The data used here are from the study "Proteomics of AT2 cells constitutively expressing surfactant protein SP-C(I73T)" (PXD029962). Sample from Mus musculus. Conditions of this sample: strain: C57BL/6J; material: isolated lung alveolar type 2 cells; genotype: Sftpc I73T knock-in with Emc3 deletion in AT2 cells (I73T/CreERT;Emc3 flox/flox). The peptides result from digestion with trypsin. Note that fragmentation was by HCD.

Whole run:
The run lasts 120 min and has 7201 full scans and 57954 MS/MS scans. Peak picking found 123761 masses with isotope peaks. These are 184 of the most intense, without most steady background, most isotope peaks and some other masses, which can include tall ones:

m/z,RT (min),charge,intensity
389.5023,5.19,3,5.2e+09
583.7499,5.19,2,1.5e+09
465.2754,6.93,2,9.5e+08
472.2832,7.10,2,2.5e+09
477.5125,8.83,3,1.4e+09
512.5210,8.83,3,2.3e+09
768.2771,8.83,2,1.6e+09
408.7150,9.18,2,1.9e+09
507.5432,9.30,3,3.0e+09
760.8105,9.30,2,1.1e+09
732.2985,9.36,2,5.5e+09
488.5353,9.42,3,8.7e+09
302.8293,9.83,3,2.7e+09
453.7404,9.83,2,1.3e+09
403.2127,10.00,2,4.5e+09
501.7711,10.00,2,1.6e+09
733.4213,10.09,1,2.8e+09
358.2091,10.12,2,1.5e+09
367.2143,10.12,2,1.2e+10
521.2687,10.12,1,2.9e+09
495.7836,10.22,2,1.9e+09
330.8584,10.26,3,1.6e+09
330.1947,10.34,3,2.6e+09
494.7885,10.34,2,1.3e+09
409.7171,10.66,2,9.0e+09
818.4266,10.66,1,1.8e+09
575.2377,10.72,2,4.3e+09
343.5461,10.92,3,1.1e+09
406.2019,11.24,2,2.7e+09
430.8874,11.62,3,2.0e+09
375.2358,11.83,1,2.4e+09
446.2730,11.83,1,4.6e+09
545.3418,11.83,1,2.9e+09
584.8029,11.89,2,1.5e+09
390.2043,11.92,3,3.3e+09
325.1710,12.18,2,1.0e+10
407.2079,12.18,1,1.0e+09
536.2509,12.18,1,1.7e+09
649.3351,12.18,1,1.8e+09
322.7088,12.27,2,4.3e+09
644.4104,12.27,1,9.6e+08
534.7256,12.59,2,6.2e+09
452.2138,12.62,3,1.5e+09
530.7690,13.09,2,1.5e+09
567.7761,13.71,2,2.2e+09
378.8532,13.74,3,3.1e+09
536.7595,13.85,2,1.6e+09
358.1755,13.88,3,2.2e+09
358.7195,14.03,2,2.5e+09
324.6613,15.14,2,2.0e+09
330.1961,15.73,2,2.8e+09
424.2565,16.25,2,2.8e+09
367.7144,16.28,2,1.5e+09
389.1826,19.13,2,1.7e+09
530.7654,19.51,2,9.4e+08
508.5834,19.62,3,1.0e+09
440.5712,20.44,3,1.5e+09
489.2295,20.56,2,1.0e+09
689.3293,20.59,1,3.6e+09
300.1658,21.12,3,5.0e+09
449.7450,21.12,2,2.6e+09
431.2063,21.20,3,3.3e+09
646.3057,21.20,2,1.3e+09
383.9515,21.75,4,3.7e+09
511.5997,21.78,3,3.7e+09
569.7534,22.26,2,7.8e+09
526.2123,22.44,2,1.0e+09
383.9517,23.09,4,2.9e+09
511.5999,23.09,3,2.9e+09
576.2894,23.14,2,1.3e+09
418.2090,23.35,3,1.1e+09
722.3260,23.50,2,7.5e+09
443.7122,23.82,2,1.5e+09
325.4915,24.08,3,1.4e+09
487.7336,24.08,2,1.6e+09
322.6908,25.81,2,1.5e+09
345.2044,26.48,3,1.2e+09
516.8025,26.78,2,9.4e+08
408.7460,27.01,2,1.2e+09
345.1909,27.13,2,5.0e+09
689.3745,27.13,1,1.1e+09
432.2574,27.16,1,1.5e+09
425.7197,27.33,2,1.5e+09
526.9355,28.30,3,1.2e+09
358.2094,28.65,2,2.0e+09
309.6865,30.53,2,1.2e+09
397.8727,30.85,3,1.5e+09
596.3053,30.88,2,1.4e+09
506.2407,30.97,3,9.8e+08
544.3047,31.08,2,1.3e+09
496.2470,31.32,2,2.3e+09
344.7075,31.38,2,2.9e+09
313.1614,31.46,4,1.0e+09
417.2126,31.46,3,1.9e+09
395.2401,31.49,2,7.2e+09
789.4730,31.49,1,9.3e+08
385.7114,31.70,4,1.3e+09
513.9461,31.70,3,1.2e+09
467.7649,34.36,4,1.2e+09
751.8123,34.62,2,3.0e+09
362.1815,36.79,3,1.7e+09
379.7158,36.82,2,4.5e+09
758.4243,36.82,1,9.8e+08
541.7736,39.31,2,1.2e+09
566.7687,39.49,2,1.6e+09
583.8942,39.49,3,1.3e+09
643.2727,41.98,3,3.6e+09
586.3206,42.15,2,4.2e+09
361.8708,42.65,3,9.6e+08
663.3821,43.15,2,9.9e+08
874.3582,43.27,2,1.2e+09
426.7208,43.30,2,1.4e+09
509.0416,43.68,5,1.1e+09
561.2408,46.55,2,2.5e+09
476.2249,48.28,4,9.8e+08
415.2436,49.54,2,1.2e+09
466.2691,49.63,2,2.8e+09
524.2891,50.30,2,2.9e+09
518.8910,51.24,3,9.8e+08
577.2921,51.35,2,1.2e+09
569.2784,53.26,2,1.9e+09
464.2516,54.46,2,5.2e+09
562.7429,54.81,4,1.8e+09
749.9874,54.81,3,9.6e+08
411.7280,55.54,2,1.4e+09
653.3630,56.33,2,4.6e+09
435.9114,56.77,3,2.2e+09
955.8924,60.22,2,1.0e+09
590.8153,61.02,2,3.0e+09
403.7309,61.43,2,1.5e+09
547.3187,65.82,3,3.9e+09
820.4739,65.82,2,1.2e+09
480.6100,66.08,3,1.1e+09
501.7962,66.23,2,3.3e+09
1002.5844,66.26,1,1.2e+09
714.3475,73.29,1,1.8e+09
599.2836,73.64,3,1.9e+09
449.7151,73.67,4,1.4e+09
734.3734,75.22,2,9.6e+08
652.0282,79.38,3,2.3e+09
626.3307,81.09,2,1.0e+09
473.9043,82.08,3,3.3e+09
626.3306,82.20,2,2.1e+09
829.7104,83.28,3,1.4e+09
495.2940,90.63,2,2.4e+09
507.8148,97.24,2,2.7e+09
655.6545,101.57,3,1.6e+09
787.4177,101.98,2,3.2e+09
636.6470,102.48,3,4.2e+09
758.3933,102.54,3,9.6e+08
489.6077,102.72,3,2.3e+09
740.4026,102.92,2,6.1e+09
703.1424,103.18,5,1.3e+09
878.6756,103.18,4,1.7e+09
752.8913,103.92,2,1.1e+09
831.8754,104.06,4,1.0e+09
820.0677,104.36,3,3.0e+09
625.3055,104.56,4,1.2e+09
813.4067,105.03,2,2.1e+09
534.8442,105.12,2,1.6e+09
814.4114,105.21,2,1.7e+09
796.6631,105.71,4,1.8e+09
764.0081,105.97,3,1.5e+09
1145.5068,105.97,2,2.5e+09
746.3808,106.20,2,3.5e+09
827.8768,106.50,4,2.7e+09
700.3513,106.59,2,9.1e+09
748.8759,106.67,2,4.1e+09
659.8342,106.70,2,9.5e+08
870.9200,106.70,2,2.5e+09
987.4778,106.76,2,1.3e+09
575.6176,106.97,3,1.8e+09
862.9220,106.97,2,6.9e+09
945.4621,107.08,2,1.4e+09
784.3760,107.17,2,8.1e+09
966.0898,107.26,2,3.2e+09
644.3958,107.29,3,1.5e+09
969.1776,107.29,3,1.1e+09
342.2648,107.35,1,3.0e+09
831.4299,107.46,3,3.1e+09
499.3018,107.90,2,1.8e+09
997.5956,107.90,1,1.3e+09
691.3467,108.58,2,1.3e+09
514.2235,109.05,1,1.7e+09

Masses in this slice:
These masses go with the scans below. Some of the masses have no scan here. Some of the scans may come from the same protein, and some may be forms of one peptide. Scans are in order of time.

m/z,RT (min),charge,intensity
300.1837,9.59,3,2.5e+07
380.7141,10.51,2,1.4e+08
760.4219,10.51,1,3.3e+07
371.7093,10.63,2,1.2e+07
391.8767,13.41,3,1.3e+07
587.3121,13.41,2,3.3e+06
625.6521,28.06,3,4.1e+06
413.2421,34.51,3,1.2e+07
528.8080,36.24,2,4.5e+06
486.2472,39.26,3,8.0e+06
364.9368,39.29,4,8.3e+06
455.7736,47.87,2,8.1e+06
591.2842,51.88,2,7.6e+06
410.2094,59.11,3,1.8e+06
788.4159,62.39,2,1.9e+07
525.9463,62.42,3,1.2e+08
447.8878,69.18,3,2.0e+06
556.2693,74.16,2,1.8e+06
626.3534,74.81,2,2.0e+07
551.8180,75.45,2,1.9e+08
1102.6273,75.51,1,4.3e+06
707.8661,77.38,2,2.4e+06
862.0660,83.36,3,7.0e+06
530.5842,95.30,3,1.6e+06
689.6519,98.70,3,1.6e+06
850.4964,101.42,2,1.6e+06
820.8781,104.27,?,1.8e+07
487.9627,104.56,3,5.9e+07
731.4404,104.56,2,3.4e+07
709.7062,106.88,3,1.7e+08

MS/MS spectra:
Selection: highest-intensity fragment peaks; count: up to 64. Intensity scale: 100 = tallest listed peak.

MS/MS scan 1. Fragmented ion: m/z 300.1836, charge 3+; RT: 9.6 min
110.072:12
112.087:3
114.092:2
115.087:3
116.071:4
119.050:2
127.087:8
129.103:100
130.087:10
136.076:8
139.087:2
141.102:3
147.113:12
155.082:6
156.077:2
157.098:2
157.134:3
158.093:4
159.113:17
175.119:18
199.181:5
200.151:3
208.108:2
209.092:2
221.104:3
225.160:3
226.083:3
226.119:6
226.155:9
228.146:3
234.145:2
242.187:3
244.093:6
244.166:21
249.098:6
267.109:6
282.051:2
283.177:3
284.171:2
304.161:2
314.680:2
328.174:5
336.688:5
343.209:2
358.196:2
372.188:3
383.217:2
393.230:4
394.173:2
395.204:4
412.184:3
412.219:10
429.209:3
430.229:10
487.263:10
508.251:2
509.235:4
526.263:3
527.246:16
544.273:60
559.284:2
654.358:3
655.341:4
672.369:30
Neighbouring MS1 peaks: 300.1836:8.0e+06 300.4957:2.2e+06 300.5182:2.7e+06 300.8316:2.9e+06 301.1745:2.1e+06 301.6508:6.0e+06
Sequences that fit:
#1 ILKNEGPK, 0.99
From: Tricarboxylate transport protein, mitochondrial (Slc25a1, Q8JZU2)
Annotated peaks:
GP-CO internal	127.087
y1-H2O	129.103
y1-NH3	130.087
y1	147.113
GP internal	155.082
a2	199.181
NE-H2O internal	226.083
b4-H2O²⁺	226.155
LK internal	242.187
NE internal	244.093
y2	244.166
y3-H2O	283.177
y6-NH3²⁺	328.174
y6²⁺	336.688
KNE internal	372.188
y7²⁺	393.230
y4-H2O	412.219
KNEG internal	429.209
y4	430.229
y5-H2O	526.263
y5-NH3	527.246
y5	544.273
y6-H2O	654.358
y6-NH3	655.341
y6	672.369

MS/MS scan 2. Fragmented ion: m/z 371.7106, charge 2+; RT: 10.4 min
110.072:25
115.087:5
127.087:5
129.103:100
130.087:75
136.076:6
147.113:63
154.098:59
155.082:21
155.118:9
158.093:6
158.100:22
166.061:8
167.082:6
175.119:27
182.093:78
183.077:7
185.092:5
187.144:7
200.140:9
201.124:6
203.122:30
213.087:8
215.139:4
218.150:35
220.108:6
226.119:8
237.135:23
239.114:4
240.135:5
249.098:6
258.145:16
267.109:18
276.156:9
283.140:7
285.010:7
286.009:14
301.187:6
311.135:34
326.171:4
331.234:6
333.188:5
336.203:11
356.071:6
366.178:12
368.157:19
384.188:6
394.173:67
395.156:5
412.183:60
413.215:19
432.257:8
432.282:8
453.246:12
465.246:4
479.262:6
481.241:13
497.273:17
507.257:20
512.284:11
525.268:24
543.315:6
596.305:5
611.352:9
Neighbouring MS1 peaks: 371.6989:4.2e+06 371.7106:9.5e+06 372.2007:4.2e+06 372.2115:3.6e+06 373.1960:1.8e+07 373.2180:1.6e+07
Sequences that fit:
#1 QAE(-h2o)TLAK, 0.80
#2 QAET(-h2o)LAK, 0.10
The peaks do not settle the modification site.
From: SEC14-like 3 (S. cerevisiae) (Sec14l3, Q5SQ27)
Annotated peaks, assuming the first:
y1-H2O	129.103
y1-NH3	130.087
y1	147.113
b2-H2O	182.093
b2-NH3	183.077
E(-h2o)T-CO internal	185.092
TL-CO internal	187.144
y2-H2O	200.140
y2-NH3	201.124
E(-h2o)T internal	213.087
TL internal	215.139
y2	218.150
a3	283.140
b3	311.135
E(-h2o)TL internal	326.171
y3	331.234
a4	384.188
b4-H2O	394.173
b4-NH3	395.156
b4	412.183
y4	432.282
a5	497.273
b5-H2O	507.257
b5	525.268
y5	543.315
b6	596.305

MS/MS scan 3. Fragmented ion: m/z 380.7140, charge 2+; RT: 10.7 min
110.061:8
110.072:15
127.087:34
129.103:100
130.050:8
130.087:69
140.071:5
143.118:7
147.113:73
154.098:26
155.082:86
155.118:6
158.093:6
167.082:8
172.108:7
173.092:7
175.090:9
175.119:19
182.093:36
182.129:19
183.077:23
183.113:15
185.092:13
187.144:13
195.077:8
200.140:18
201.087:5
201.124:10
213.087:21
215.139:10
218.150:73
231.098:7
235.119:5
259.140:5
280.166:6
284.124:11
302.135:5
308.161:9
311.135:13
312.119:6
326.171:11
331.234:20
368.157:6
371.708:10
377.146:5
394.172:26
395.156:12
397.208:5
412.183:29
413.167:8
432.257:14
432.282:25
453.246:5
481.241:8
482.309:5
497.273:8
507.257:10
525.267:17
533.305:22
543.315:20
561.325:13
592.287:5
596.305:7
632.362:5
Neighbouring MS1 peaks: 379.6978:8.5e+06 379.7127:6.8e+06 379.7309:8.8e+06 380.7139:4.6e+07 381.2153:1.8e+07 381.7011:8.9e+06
Sequences that fit:
#1 QAETLAK, 0.99
From: SEC14-like 3 (S. cerevisiae) (Sec14l3, Q5SQ27)
Annotated peaks:
y1-H2O	129.103
y1-NH3	130.087
y1	147.113
a2	172.108
AE-CO internal	173.092
b2-H2O	182.093
b2-NH3	183.077
TL-CO internal	187.144
y2-H2O	200.140
AE internal	201.087
y2-NH3	201.124
ET-H2O internal	213.087
TL internal	215.139
y2	218.150
ET internal	231.098
AET-H2O internal	284.124
AET internal	302.135
b3-H2O	311.135
b3-NH3	312.119
y3	331.234
precursor-H2O²⁺	371.708
b4-H2O	412.183
b4-NH3	413.167
y4	432.282
b5-H2O	525.267
y5-H2O	543.315
y5	561.325
b6-H2O	596.305
y6	632.362

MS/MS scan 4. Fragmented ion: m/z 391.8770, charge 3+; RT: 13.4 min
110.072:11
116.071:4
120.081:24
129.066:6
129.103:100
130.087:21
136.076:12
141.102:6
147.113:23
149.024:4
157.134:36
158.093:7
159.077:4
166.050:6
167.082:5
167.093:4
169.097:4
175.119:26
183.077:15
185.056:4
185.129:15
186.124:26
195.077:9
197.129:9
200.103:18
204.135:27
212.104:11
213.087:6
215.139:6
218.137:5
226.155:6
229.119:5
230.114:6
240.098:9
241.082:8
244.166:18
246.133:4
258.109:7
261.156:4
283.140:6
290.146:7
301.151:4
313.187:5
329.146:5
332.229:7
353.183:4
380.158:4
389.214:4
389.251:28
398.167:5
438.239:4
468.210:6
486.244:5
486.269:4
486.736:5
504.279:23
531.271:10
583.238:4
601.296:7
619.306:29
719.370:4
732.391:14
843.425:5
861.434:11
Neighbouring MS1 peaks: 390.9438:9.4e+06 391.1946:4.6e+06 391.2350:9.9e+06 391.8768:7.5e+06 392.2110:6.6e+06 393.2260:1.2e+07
Sequences that fit:
#1 LAQELDDGKGK, 0.99
From: Phosphoacetylglucosamine mutase (Pgm3, Q9CYR6)
Annotated peaks:
y1-H2O	129.103
y1-NH3	130.087
y1	147.113
a2	157.134
b2	185.129
y2-H2O	186.124
y2	204.135
y6-H2O²⁺	301.151
b3	313.187
AQE internal	329.146
y3	332.229
y4	389.251
y9-H2O²⁺	486.244
y5-H2O	486.269
y9-NH3²⁺	486.736
y5	504.279
y6-H2O	601.296
y6	619.306
y7	732.391
y8-H2O	843.425
y8	861.434

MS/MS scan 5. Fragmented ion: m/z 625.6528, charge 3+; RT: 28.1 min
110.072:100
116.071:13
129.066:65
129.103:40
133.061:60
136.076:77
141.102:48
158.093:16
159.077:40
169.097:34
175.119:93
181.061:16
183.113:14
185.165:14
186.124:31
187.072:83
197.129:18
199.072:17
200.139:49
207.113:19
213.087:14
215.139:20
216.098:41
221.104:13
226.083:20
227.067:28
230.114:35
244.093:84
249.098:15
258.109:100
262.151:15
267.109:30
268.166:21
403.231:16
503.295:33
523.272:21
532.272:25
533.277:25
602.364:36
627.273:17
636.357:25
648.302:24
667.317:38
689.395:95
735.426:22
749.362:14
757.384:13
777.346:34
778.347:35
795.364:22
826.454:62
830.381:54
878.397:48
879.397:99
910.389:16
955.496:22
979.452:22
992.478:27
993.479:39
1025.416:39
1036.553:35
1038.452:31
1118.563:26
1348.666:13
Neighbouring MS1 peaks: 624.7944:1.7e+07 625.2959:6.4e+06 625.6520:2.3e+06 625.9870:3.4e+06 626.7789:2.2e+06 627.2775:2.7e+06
Sequences that fit:
#1 DQVK(cam)TQYEHSVQISR, 0.70
#2 anything else, 0.30
From: SEC14-like 3 (S. cerevisiae) (Sec14l3, Q5SQ27), if the peptide is right
Annotated peaks:
imm H	110.072
imm Y	136.076
y1-NH3	158.093
y1	175.119
a2	216.098
b2-H2O	226.083
b2-NH3	227.067
b2	244.093
y2	262.151
y4	503.295
y5	602.364
y6	689.395
b6	757.384
y7	826.454
y8	955.496
y9	1118.563

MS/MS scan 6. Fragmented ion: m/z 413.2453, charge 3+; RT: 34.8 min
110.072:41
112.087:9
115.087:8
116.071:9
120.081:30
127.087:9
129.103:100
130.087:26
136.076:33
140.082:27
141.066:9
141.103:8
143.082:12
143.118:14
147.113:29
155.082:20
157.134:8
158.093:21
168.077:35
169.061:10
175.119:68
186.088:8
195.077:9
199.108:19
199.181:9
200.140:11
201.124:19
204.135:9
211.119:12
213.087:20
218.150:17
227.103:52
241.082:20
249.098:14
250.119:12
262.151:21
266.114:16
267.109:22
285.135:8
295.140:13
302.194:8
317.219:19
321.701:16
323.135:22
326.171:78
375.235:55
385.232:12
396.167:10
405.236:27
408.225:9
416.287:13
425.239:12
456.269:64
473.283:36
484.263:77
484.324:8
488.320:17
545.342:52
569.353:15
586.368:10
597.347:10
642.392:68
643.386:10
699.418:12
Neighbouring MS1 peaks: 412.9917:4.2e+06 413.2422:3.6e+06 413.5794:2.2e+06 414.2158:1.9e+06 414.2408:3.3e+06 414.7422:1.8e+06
Sequences that fit:
#1 KAALC(cam)AVHVIR, 0.45
#2 ARAAPAGGLAGGLR, 0.25
#3 anything else, 0.30
The fragments do not clearly separate these candidates.
From: AP-1 complex subunit gamma-1 (Ap1g1, P22892), if the peptide is right
Annotated peaks, assuming the first:
imm H	110.072
imm R-NH3	112.087
b3-H2O²⁺	127.087
y1-NH3	158.093
y1	175.119
b2	200.140
Probably mixed in: QGPGLLSR, 2+, precursor 414.24. Ions: b2 186.088, y2 262.151, y3 375.235, y4 488.320, y5 545.342, y6 642.392, y7 699.418

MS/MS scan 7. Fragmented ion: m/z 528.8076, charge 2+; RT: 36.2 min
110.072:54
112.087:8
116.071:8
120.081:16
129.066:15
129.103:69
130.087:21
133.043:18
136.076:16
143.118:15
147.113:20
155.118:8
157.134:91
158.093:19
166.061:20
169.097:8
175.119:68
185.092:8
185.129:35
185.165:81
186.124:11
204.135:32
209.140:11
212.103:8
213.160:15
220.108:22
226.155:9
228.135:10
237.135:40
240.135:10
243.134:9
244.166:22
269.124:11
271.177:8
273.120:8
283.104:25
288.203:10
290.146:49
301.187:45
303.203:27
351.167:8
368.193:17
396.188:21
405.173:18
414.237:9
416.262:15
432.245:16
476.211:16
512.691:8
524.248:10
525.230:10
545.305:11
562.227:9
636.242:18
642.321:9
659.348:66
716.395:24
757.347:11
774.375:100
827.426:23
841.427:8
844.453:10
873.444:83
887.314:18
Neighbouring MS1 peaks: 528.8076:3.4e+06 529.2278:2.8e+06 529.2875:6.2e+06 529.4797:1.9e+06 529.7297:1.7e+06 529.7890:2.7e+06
Sequences that fit:
#1 LVQGNLEVGK, 0.99
From: Villin-like protein (Vill, Q91YD6)
Annotated peaks:
y1-H2O	129.103
y1-NH3	130.087
y1	147.113
a2	185.165
y2-H2O	186.124
y2	204.135
b2	213.160
y3	303.203
y4-H2O	414.237
y4	432.245
y7	716.395
y8-NH3	827.426
y8	844.453

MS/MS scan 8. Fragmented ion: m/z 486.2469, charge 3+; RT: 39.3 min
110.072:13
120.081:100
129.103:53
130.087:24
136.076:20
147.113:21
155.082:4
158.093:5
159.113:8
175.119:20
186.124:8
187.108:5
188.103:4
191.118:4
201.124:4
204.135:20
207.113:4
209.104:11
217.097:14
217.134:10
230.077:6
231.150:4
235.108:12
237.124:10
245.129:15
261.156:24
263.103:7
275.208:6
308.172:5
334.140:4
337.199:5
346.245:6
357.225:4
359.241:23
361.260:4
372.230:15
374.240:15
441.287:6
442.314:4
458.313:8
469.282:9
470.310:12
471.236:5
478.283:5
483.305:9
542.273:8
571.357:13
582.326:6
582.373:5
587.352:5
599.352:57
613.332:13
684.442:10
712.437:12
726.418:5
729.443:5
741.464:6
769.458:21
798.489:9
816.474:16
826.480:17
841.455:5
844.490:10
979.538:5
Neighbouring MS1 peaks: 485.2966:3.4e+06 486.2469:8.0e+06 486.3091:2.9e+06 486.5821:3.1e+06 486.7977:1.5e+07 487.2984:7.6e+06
Sequences that fit:
#1 FDNTYSFVHAKK, 0.99
From: SEC14-like 3 (S. cerevisiae) (Sec14l3, Q5SQ27)
Annotated peaks:
imm H	110.072
imm F	120.081
y1-H2O	129.103
y1-NH3	130.087
imm Y	136.076
y1	147.113
a2	235.108
b2	263.103
y2	275.208
VHA internal	308.172
HAK internal	337.199
y3	346.245
SFVH internal	471.236
y4	483.305
y5	582.373
y6	729.443
y7	816.474
y8	979.538

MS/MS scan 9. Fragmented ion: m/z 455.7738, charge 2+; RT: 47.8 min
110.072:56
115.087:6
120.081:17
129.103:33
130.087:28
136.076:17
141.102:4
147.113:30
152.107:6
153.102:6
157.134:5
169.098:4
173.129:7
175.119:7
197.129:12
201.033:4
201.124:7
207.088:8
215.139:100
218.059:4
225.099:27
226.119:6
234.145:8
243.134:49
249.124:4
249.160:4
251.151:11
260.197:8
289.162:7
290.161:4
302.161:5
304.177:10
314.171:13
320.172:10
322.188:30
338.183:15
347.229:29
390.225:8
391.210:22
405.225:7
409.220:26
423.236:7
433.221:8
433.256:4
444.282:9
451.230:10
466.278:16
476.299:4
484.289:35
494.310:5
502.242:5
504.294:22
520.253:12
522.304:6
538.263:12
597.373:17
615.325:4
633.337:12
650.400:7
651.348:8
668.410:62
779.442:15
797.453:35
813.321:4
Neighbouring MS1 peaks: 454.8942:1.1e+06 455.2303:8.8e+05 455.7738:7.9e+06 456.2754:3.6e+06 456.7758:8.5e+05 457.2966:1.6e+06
Sequences that fit:
#1 ELALLHSK, 0.40
#2 LEALLHSK, 0.30
#3 anything else, 0.30
Two adjacent residues could be the other way round.
From: Nectin-4 (Nectin4, Q8R007), if the peptide is right
Annotated peaks, assuming the first:
imm H	110.072
y1-H2O	129.103
y1-NH3	130.087
y1	147.113
HS-H2O internal	207.088
a2	215.139
HS internal	225.099
y2	234.145
b2	243.134
LH internal	251.151
b3	314.171
LHS-H2O internal	320.172
LHS internal	338.183
y4-H2O	466.278
y4	484.289
y5	597.373
y6-H2O	650.400
y6	668.410

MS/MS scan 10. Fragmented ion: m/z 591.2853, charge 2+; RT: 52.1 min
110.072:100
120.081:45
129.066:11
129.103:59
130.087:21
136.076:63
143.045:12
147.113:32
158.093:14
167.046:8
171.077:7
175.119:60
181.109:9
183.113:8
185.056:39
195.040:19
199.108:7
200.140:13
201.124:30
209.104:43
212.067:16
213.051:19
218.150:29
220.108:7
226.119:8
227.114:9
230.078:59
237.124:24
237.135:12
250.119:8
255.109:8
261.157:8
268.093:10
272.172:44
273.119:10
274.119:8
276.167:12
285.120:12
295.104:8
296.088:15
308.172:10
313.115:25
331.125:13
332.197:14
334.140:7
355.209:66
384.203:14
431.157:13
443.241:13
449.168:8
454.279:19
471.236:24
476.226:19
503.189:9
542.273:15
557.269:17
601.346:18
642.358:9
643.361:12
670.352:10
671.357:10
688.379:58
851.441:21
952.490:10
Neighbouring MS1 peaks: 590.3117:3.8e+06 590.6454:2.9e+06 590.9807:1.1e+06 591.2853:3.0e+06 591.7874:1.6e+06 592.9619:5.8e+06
Sequences that fit:
#1 DNTYSFVHAK, 0.99
From: SEC14-like 3 (S. cerevisiae) (Sec14l3, Q5SQ27)
Annotated peaks:
imm H	110.072
imm F	120.081
y1-H2O	129.103
y1-NH3	130.087
imm Y	136.076
y1	147.113
HA-CO internal	181.109
y2-H2O	200.140
y2-NH3	201.124
HA internal	209.104
b2-H2O	212.067
b2-NH3	213.051
y2	218.150
b2	230.078
VH internal	237.135
VHA internal	308.172
b3-H2O	313.115
b3	331.125
y3	355.209
FVH internal	384.203
y4	454.279
SFVH internal	471.236
y5	601.346
y6-NH3	671.357
y6	688.379
y7	851.441
y8	952.490

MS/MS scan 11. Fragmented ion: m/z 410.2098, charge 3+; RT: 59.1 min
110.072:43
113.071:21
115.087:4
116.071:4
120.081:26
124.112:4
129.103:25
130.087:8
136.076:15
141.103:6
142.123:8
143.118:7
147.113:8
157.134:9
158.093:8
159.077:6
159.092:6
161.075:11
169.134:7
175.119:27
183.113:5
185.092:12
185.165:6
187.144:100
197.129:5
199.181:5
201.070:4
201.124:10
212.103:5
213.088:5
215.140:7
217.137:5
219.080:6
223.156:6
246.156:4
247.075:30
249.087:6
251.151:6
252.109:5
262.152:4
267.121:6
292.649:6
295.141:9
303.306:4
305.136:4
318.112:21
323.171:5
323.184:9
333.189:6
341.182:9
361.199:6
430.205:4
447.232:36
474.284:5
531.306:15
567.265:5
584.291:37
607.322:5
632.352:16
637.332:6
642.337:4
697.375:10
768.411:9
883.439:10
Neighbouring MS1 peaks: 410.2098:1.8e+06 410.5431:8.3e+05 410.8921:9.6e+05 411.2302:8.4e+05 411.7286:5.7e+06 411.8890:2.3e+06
Sequences that fit:
#1 TIMDALHNASR, 0.99
From: Intraflagellar transport protein 74 homolog (Ift74, Q8BKE9)
Annotated peaks:
imm H	110.072
y1-NH3	158.093
AS internal	159.077
y1	175.119
a2	187.144
b2-H2O	197.129
b2	215.140
MD-CO internal	219.080
LH-CO internal	223.156
MD internal	247.075
LH internal	251.151
HN internal	252.109
y2	262.152
y5²⁺	292.649
MDA internal	318.112
y3	333.189
y4-NH3	430.205
y4	447.232
y5-NH3	567.265
y5	584.291
y6	697.375
y7	768.411
y8	883.439

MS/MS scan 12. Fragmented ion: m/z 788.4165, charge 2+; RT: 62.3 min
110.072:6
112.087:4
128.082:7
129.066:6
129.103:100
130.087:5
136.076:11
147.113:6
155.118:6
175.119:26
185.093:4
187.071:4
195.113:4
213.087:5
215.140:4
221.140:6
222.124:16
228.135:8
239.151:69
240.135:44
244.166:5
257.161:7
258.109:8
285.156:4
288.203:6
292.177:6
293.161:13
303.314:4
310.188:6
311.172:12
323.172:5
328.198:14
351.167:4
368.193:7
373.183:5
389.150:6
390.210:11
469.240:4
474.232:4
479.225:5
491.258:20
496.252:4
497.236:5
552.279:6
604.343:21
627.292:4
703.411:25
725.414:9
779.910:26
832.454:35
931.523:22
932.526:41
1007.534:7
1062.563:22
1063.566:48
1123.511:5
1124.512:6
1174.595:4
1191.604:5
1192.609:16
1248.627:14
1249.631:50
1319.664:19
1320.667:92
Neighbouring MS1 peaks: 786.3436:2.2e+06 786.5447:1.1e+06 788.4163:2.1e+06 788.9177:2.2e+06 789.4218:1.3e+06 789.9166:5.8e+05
Sequences that fit:
#1 QKAGEMVEVLTSQR, 0.99
From: SEC14-like 3 (S. cerevisiae) (Sec14l3, Q5SQ27)
Annotated peaks:
imm R-NH3	112.087
AG internal	129.066
y1	175.119
GE internal	187.071
LT internal	215.140
b2-H2O	239.151
b2-NH3	240.135
b2	257.161
AGE internal	258.109
b3-H2O	310.188
b3-NH3	311.172
b3	328.198
b4-NH3	368.193
y3-NH3	373.183
AGEM internal	389.150
y3	390.210
y4-NH3	474.232
y4	491.258
b5-H2O	496.252
b5-NH3	497.236
y5	604.343
b6-H2O	627.292
y6	703.411
y7	832.454
y8	931.523
y9	1062.563
y10	1191.604
y11	1248.627
y12	1319.664

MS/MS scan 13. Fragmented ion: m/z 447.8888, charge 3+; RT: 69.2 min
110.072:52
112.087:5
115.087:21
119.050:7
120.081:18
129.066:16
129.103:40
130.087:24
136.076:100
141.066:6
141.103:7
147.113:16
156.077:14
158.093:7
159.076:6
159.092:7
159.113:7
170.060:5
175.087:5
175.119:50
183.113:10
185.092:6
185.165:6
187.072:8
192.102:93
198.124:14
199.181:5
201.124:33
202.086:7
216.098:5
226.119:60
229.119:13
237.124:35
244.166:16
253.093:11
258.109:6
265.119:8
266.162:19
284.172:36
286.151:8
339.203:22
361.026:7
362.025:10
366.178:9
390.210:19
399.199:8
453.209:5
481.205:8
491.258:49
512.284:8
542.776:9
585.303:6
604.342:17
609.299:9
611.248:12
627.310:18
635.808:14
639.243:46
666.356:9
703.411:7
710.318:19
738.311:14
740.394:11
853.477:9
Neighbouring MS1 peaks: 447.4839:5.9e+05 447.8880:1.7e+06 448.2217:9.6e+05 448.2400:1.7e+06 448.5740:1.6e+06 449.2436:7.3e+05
Sequences that fit: unidentified

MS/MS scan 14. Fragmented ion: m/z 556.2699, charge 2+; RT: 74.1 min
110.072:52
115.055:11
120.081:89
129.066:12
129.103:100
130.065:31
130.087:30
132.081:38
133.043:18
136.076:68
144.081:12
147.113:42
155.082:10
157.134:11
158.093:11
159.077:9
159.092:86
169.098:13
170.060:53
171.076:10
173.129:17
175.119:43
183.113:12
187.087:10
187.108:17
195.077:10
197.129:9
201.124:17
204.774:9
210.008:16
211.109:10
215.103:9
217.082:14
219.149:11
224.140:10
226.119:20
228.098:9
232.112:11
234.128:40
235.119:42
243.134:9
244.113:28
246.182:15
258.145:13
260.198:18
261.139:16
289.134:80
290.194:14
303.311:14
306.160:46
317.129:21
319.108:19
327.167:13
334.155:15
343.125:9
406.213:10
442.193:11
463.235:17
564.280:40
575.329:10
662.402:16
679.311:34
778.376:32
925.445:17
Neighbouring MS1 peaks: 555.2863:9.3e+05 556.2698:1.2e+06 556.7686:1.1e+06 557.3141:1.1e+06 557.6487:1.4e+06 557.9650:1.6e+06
Sequences that fit:
#1 WFVDTGC(cam)VK, 0.99
From: Rho guanine nucleotide exchange factor 38 (Arhgef38, Q80VK6)
Annotated peaks:
imm F	120.081
y1-H2O	129.103
y1-NH3	130.087
imm C(cam)	133.043
y1	147.113
imm W	159.092
y2	246.182
a2	306.160
GC(cam)V internal	317.129
TGC(cam) internal	319.108
b2	334.155
y3	406.213
y4	463.235
y5	564.280
y6	679.311
y7	778.376
y8	925.445

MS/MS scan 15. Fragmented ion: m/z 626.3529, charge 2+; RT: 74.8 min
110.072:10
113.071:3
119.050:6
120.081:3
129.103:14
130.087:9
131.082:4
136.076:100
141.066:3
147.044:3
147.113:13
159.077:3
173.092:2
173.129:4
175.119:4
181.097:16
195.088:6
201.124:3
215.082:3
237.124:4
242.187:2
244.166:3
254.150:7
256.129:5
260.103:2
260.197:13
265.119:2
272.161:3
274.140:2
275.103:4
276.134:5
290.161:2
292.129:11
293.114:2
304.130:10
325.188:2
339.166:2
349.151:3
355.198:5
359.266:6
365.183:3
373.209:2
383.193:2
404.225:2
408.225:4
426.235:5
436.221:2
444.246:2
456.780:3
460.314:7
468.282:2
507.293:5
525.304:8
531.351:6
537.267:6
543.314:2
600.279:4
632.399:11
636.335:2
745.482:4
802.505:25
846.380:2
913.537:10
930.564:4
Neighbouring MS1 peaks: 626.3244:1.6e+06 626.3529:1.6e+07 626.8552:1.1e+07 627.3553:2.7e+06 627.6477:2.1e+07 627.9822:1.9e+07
Sequences that fit:
#1 GTYQGLTATVLK, 0.99
From: Tricarboxylate transport protein, mitochondrial (Slc25a1, Q8JZU2)
Annotated peaks:
y1-H2O	129.103
y1-NH3	130.087
a2	131.082
imm Y	136.076
b2-H2O	141.066
y1	147.113
b2	159.077
TA internal	173.092
TV-CO internal	173.129
TV internal	201.124
TY-CO internal	237.124
y2-H2O	242.187
GLT-H2O internal	254.150
TAT-H2O internal	256.129
y2	260.197
TY internal	265.119
GLT internal	272.161
TAT internal	274.140
YQ internal	292.129
b3-H2O	304.130
YQG internal	349.151
y3	359.266
TATV internal	373.209
y9-H2O²⁺	456.780
y4	460.314
y5	531.351
y6	632.399
y7	745.482
y8	802.505
y9-NH3	913.537
y9	930.564

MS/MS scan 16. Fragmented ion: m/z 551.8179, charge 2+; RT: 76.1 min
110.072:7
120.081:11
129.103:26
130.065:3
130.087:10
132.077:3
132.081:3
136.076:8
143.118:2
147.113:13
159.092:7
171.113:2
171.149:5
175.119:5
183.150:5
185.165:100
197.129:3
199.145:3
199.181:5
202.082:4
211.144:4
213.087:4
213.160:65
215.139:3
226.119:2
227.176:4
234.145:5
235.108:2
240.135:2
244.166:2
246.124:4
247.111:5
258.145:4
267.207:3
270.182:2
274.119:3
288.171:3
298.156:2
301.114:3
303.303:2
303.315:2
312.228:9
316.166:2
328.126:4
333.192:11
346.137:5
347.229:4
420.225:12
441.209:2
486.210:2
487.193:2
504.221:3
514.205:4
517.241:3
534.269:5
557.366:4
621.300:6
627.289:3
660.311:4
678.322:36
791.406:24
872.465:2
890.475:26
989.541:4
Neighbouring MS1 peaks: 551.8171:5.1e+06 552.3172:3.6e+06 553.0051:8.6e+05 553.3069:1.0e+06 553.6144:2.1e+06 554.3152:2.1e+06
Sequences that fit:
#1 IVVLGSNSWK, 0.99
From: SEC14-like 3 (S. cerevisiae) (Sec14l3, Q5SQ27)
Annotated peaks:
y1-H2O	129.103
y1-NH3	130.087
LG-CO internal	143.118
y1	147.113
imm W	159.092
LG internal	171.113
VV-CO internal	171.149
a2	185.165
VV internal	199.145
SN internal	202.082
b2	213.160
LGS-H2O internal	240.135
SW-CO internal	246.124
LGS internal	258.145
VLG internal	270.182
SW internal	274.119
b3	312.228
y2-NH3	316.166
y2	333.192
GSNS internal	346.137
y3	420.225
y4-NH3	517.241
y4	534.269
y5	621.300
y6-H2O	660.311
y6	678.322
y7	791.406
y8-H2O	872.465
y8	890.475
y9	989.541

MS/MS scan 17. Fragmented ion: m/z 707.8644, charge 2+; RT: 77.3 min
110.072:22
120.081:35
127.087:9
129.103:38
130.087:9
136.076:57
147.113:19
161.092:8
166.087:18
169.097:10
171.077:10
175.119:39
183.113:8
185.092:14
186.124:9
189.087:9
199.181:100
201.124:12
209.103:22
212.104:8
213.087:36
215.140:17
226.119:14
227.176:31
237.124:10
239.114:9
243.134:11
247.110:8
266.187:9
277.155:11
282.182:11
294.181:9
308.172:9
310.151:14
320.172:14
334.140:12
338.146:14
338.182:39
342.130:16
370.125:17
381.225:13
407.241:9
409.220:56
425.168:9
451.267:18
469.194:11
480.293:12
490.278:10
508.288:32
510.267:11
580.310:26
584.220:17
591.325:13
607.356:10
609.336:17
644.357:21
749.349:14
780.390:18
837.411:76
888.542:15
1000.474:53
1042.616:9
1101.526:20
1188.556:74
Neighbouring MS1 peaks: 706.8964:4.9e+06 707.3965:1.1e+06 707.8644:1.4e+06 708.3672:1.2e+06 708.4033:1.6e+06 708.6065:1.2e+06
Sequences that fit:
#1 LLSTYGAEELYR, 0.99
From: Rho guanine nucleotide exchange factor 38 (Arhgef38, Q80VK6)
Annotated peaks:
imm Y	136.076
ST-CO internal	161.092
ST-H2O internal	171.077
y1	175.119
LS-H2O internal	183.113
ST internal	189.087
a2	199.181
LS internal	201.124
EL-CO internal	215.140
b2	227.176
EL internal	243.134
LY internal	277.155
y2-H2O	320.172
y2	338.182
y3	451.267
y4	580.310
y6	780.390
y7	837.411
y8	1000.474
y9	1101.526
y10	1188.556

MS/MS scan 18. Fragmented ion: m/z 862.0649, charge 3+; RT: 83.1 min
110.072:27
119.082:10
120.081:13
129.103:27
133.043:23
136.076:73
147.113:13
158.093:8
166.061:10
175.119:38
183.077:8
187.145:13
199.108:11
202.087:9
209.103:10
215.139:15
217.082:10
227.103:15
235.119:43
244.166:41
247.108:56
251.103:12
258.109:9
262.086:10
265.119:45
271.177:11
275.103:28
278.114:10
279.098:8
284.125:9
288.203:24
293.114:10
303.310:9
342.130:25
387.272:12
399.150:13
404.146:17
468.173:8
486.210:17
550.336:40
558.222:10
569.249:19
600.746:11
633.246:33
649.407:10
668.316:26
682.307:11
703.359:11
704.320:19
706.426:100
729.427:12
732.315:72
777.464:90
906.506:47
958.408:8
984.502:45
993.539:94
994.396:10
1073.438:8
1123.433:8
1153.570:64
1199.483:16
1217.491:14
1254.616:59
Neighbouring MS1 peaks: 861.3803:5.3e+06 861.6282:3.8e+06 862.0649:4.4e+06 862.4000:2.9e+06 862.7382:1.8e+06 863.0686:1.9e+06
Sequences that fit:
#1 YNAHM(ox)VPEDGSLTC(cam)SEAGVYVLR, 0.99
From: SEC14-like 3 (S. cerevisiae) (Sec14l3, Q5SQ27)
Annotated peaks:
imm H	110.072
imm C(cam)	133.043
imm Y	136.076
y1-NH3	158.093
y1	175.119
LT-CO internal	187.145
PE-CO internal	199.108
AH internal	209.103
LT internal	215.139
SE internal	217.082
PE internal	227.103
EAG internal	258.109
TC(cam) internal	262.086
y2-NH3	271.177
b2	278.114
y2	288.203
PED internal	342.130
y3	387.272
PEDG internal	399.150
b4	486.210
y4	550.336
b5-CH4SO	569.249
b5	633.246
y5	649.407
b6-CH4SO	668.316
a6	704.320
y6	706.426
b6	732.315
y7	777.464
y8	906.506
b8	958.408
y9	993.539
b9	1073.438
y10	1153.570
b11-H2O	1199.483
b11	1217.491
y11	1254.616

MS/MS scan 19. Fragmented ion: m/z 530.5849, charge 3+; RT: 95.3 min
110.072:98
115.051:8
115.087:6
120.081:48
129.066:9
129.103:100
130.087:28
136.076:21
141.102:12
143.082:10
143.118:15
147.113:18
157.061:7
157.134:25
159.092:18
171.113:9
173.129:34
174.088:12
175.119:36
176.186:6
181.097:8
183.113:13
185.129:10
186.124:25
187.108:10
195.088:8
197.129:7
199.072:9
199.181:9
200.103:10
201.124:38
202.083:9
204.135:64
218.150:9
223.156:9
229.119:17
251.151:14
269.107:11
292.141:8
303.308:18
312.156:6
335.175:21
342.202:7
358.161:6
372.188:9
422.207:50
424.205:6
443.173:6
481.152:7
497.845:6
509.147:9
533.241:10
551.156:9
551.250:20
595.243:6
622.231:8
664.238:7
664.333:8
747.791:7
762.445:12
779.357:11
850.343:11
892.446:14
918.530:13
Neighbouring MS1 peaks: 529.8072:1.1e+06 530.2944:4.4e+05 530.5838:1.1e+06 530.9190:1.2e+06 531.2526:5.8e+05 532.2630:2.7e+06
Sequences that fit:
#1 NSDMHLLDLESMGK, 0.99
From: Rab GTPase-activating protein 1 (Rabgap1, A2AWA9)
Annotated peaks:
imm H	110.072
y1-H2O	129.103
y1-NH3	130.087
y1	147.113
a2	174.088
y2-H2O	186.124
y2-NH3	187.108
b2	202.083
y2	204.135
y3	335.175
LLD internal	342.202
DLE internal	358.161
y4	422.207
y5-H2O	533.241
y5	551.250
y6	664.333
y7	779.357
y8	892.446

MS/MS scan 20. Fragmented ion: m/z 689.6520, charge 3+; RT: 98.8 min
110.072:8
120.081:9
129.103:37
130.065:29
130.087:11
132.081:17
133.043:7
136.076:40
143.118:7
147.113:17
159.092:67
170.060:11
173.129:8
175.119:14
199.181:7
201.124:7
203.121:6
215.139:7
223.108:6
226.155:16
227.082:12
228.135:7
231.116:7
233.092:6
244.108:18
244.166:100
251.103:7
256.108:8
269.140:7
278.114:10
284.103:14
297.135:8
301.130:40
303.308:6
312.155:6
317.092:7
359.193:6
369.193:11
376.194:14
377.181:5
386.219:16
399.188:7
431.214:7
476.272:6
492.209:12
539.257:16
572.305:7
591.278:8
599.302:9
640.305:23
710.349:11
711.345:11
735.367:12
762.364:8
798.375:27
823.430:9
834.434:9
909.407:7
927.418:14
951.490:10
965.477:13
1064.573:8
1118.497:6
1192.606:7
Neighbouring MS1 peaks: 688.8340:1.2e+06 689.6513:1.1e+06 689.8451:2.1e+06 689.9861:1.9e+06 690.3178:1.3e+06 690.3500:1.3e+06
Sequences that fit:
#1 YSESLLC(cam)SSLESATYSNR, 0.90
From: Mitochondrial import receptor subunit TOM34 (Tomm34, Q9CYG7)
Annotated peaks:
imm C(cam)	133.043
imm Y	136.076
y1	175.119
a2	223.108
b2-H2O	233.092
b2	251.103
y3	376.194
y4	539.257
y5	640.305
y6	711.345
y7	798.375
y8-H2O	909.407
y8	927.418

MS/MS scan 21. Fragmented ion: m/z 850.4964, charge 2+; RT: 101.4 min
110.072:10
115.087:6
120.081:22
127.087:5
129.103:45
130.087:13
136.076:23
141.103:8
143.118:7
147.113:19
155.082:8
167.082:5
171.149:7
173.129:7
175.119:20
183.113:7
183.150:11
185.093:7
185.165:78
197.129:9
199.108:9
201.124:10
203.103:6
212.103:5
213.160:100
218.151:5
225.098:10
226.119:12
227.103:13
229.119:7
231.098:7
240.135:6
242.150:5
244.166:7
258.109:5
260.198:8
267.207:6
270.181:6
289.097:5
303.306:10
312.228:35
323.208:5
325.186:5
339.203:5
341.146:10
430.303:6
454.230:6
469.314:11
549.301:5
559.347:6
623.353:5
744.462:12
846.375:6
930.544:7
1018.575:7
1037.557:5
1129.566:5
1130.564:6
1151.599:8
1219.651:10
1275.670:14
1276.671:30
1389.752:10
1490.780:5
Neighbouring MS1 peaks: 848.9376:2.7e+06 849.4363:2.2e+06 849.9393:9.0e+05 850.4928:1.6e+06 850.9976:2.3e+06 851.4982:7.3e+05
Compared with scan 16, the neutral mass is about 597.36 Da heavier. The peaks in common include scan 16's b2, b3 and y1. Moved by the same mass: that scan's y2 to 930.544 (y7 here), y6 to 1275.670 (y11 here).
Sequences that fit:
#1 IVVLGSNSWK(cam)EGLLK, 0.75
#2 anything else, 0.25
From: SEC14-like 3 (S. cerevisiae) (Sec14l3, Q5SQ27), if the peptide is right
Annotated peaks:
y1-H2O	129.103
y1-NH3	130.087
y1	147.113
a2	185.165
b2	213.160
y2	260.198
VLG internal	270.181
b3	312.228
y4	430.303
y5	559.347
y6	744.462
y7	930.544
y11	1275.670

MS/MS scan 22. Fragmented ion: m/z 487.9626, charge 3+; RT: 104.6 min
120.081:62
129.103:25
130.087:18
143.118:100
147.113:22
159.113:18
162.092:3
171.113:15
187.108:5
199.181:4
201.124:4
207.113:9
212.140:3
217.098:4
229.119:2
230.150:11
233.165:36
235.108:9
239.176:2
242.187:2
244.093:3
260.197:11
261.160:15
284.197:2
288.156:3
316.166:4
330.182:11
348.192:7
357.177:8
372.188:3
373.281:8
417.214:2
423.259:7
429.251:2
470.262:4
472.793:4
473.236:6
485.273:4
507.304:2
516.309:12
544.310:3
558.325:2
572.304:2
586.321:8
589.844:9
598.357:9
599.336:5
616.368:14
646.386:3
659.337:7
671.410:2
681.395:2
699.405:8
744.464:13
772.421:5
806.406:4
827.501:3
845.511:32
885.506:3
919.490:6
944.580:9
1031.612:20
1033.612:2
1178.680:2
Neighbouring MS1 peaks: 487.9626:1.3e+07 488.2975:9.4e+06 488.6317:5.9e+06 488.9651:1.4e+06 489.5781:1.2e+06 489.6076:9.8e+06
Sequences that fit:
#1 GLLFSVTKQDLLK, 0.99
From: SEC14-like 3 (S. cerevisiae) (Sec14l3, Q5SQ27)
Annotated peaks:
imm F	120.081
y1-H2O	129.103
y1-NH3	130.087
a2	143.118
y1	147.113
SV-CO internal	159.113
b2	171.113
SV internal	187.108
VT internal	201.124
FS-CO internal	207.113
TK-H2O internal	212.140
FS-H2O internal	217.098
DL internal	229.119
TK internal	230.150
LF-CO internal	233.165
FS internal	235.108
y2-H2O	242.187
QD internal	244.093
y2	260.197
LF internal	261.160
b3	284.197
SVT internal	288.156
LFS-H2O internal	330.182
LFS internal	348.192
QDL internal	357.177
KQD internal	372.188
y3	373.281
y7²⁺	423.259
QDLL internal	470.262
y8²⁺	472.793
TKQD internal	473.236
KQDL internal	485.273
y9-H2O²⁺	507.304
y9²⁺	516.309
y10²⁺	589.844
y5-H2O	598.357
y5-NH3	599.336
y5	616.368
y11²⁺	646.386
y6	744.464
y7-H2O	827.501
y7	845.511
y8	944.580
y9	1031.612
y10	1178.680

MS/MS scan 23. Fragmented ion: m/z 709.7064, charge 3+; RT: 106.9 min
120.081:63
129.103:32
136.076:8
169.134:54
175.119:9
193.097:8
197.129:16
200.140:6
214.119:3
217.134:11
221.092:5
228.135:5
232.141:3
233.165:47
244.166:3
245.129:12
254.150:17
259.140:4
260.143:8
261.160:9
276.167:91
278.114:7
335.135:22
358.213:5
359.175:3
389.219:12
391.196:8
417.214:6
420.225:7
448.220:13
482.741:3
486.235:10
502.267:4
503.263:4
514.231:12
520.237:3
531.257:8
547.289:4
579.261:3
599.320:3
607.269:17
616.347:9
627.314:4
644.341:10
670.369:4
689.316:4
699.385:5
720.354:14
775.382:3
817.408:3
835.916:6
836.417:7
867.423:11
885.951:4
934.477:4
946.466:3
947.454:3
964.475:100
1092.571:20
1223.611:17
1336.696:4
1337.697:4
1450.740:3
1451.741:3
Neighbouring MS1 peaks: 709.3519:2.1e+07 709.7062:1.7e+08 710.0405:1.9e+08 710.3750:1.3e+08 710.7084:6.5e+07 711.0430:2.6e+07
Sequences that fit:
#1 LFPVGYNLMKPFLSEDTR, 0.99
From: SEC14-like 3 (S. cerevisiae) (Sec14l3, Q5SQ27)
Annotated peaks:
imm F	120.081
imm Y	136.076
PV-CO internal	169.134
y1	175.119
GY-CO internal	193.097
PV internal	197.129
NL-CO internal	200.140
FP-CO internal	217.134
GY internal	221.092
NL internal	228.135
a2	233.165
FP internal	245.129
PVG internal	254.150
y2-NH3	259.140
MK internal	260.143
b2	261.160
y2	276.167
YN internal	278.114
GYN internal	335.135
b3	358.213
NLM internal	359.175
y3	391.196
PVGY internal	417.214
GYNL internal	448.220
y8²⁺	482.741
y4	520.237
PVGYN internal	531.257
y5	607.269
PVGYNL internal	644.341
PFLSED internal	689.316
y6	720.354
y14²⁺	835.916
y14²⁺+i	836.417
y7	867.423
y8-H2O	946.466
y8-NH3	947.454
y8	964.475
y9	1092.571
y10	1223.611
y11	1336.696
y11+i	1337.697
y12	1450.740
y12+i	1451.741

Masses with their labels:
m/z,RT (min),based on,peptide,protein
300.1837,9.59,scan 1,ILKNEGPK,Slc25a1
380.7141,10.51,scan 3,QAETLAK,Sec14l3
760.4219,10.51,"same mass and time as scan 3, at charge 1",QAETLAK,Sec14l3
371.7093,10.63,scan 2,QAE(-h2o)TLAK (site uncertain),Sec14l3
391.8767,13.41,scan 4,LAQELDDGKGK,Pgm3
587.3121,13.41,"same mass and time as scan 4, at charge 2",LAQELDDGKGK,Pgm3
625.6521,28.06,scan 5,DQVK(cam)TQYEHSVQISR (uncertain),"Sec14l3, if the peptide is right"
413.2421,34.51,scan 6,KAALC(cam)AVHVIR (only a guess),"Ap1g1, if the peptide is right"
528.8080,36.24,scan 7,LVQGNLEVGK,Vill
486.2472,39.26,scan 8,FDNTYSFVHAKK,Sec14l3
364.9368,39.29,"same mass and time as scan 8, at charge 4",FDNTYSFVHAKK,Sec14l3
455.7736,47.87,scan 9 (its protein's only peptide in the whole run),ELALLHSK (only a guess),"Nectin4, if the peptide is right (rests on one peptide)"
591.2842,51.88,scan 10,DNTYSFVHAK,Sec14l3
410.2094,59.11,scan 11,TIMDALHNASR,Ift74
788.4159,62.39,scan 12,QKAGEMVEVLTSQR,Sec14l3
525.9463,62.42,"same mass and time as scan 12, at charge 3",QKAGEMVEVLTSQR,Sec14l3
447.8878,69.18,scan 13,unassigned,-
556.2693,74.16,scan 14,WFVDTGC(cam)VK,Arhgef38
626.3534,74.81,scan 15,GTYQGLTATVLK,Slc25a1
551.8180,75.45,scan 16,IVVLGSNSWK,Sec14l3
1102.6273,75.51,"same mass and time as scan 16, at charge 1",IVVLGSNSWK,Sec14l3
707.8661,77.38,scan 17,LLSTYGAEELYR,Arhgef38
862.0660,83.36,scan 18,YNAHM(ox)VPEDGSLTC(cam)SEAGVYVLR,Sec14l3
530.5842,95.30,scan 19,NSDMHLLDLESMGK,Rabgap1
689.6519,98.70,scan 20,YSESLLC(cam)SSLESATYSNR,Tomm34
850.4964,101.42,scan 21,IVVLGSNSWK(cam)EGLLK (uncertain),"Sec14l3, if the peptide is right"
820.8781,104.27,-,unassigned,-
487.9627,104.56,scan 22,GLLFSVTKQDLLK,Sec14l3
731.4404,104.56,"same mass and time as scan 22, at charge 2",GLLFSVTKQDLLK,Sec14l3
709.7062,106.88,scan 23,LFPVGYNLMKPFLSEDTR,Sec14l3

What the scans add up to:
- Scans 1 and 15: 2 peptides of Tricarboxylate transport protein, mitochondrial (Slc25a1, Q8JZU2). These scans cover residues 179-190 and 266-273 of its 311 residues.
- Scans 2, 3, 8, 10, 12, 16, 18, 22 and 23: 8 peptides of SEC14-like 3 (S. cerevisiae) (Sec14l3, Q5SQ27). These scans cover residues 12-18, 110-122, 197-214, 217-226 and 329-377 of its 401 residues. Scans 5 and 21 may belong here too.
- Scans 14 and 17: 2 peptides of Rho guanine nucleotide exchange factor 38 (Arhgef38, Q80VK6). These scans cover residues 576-587 and 623-631 of its 770 residues.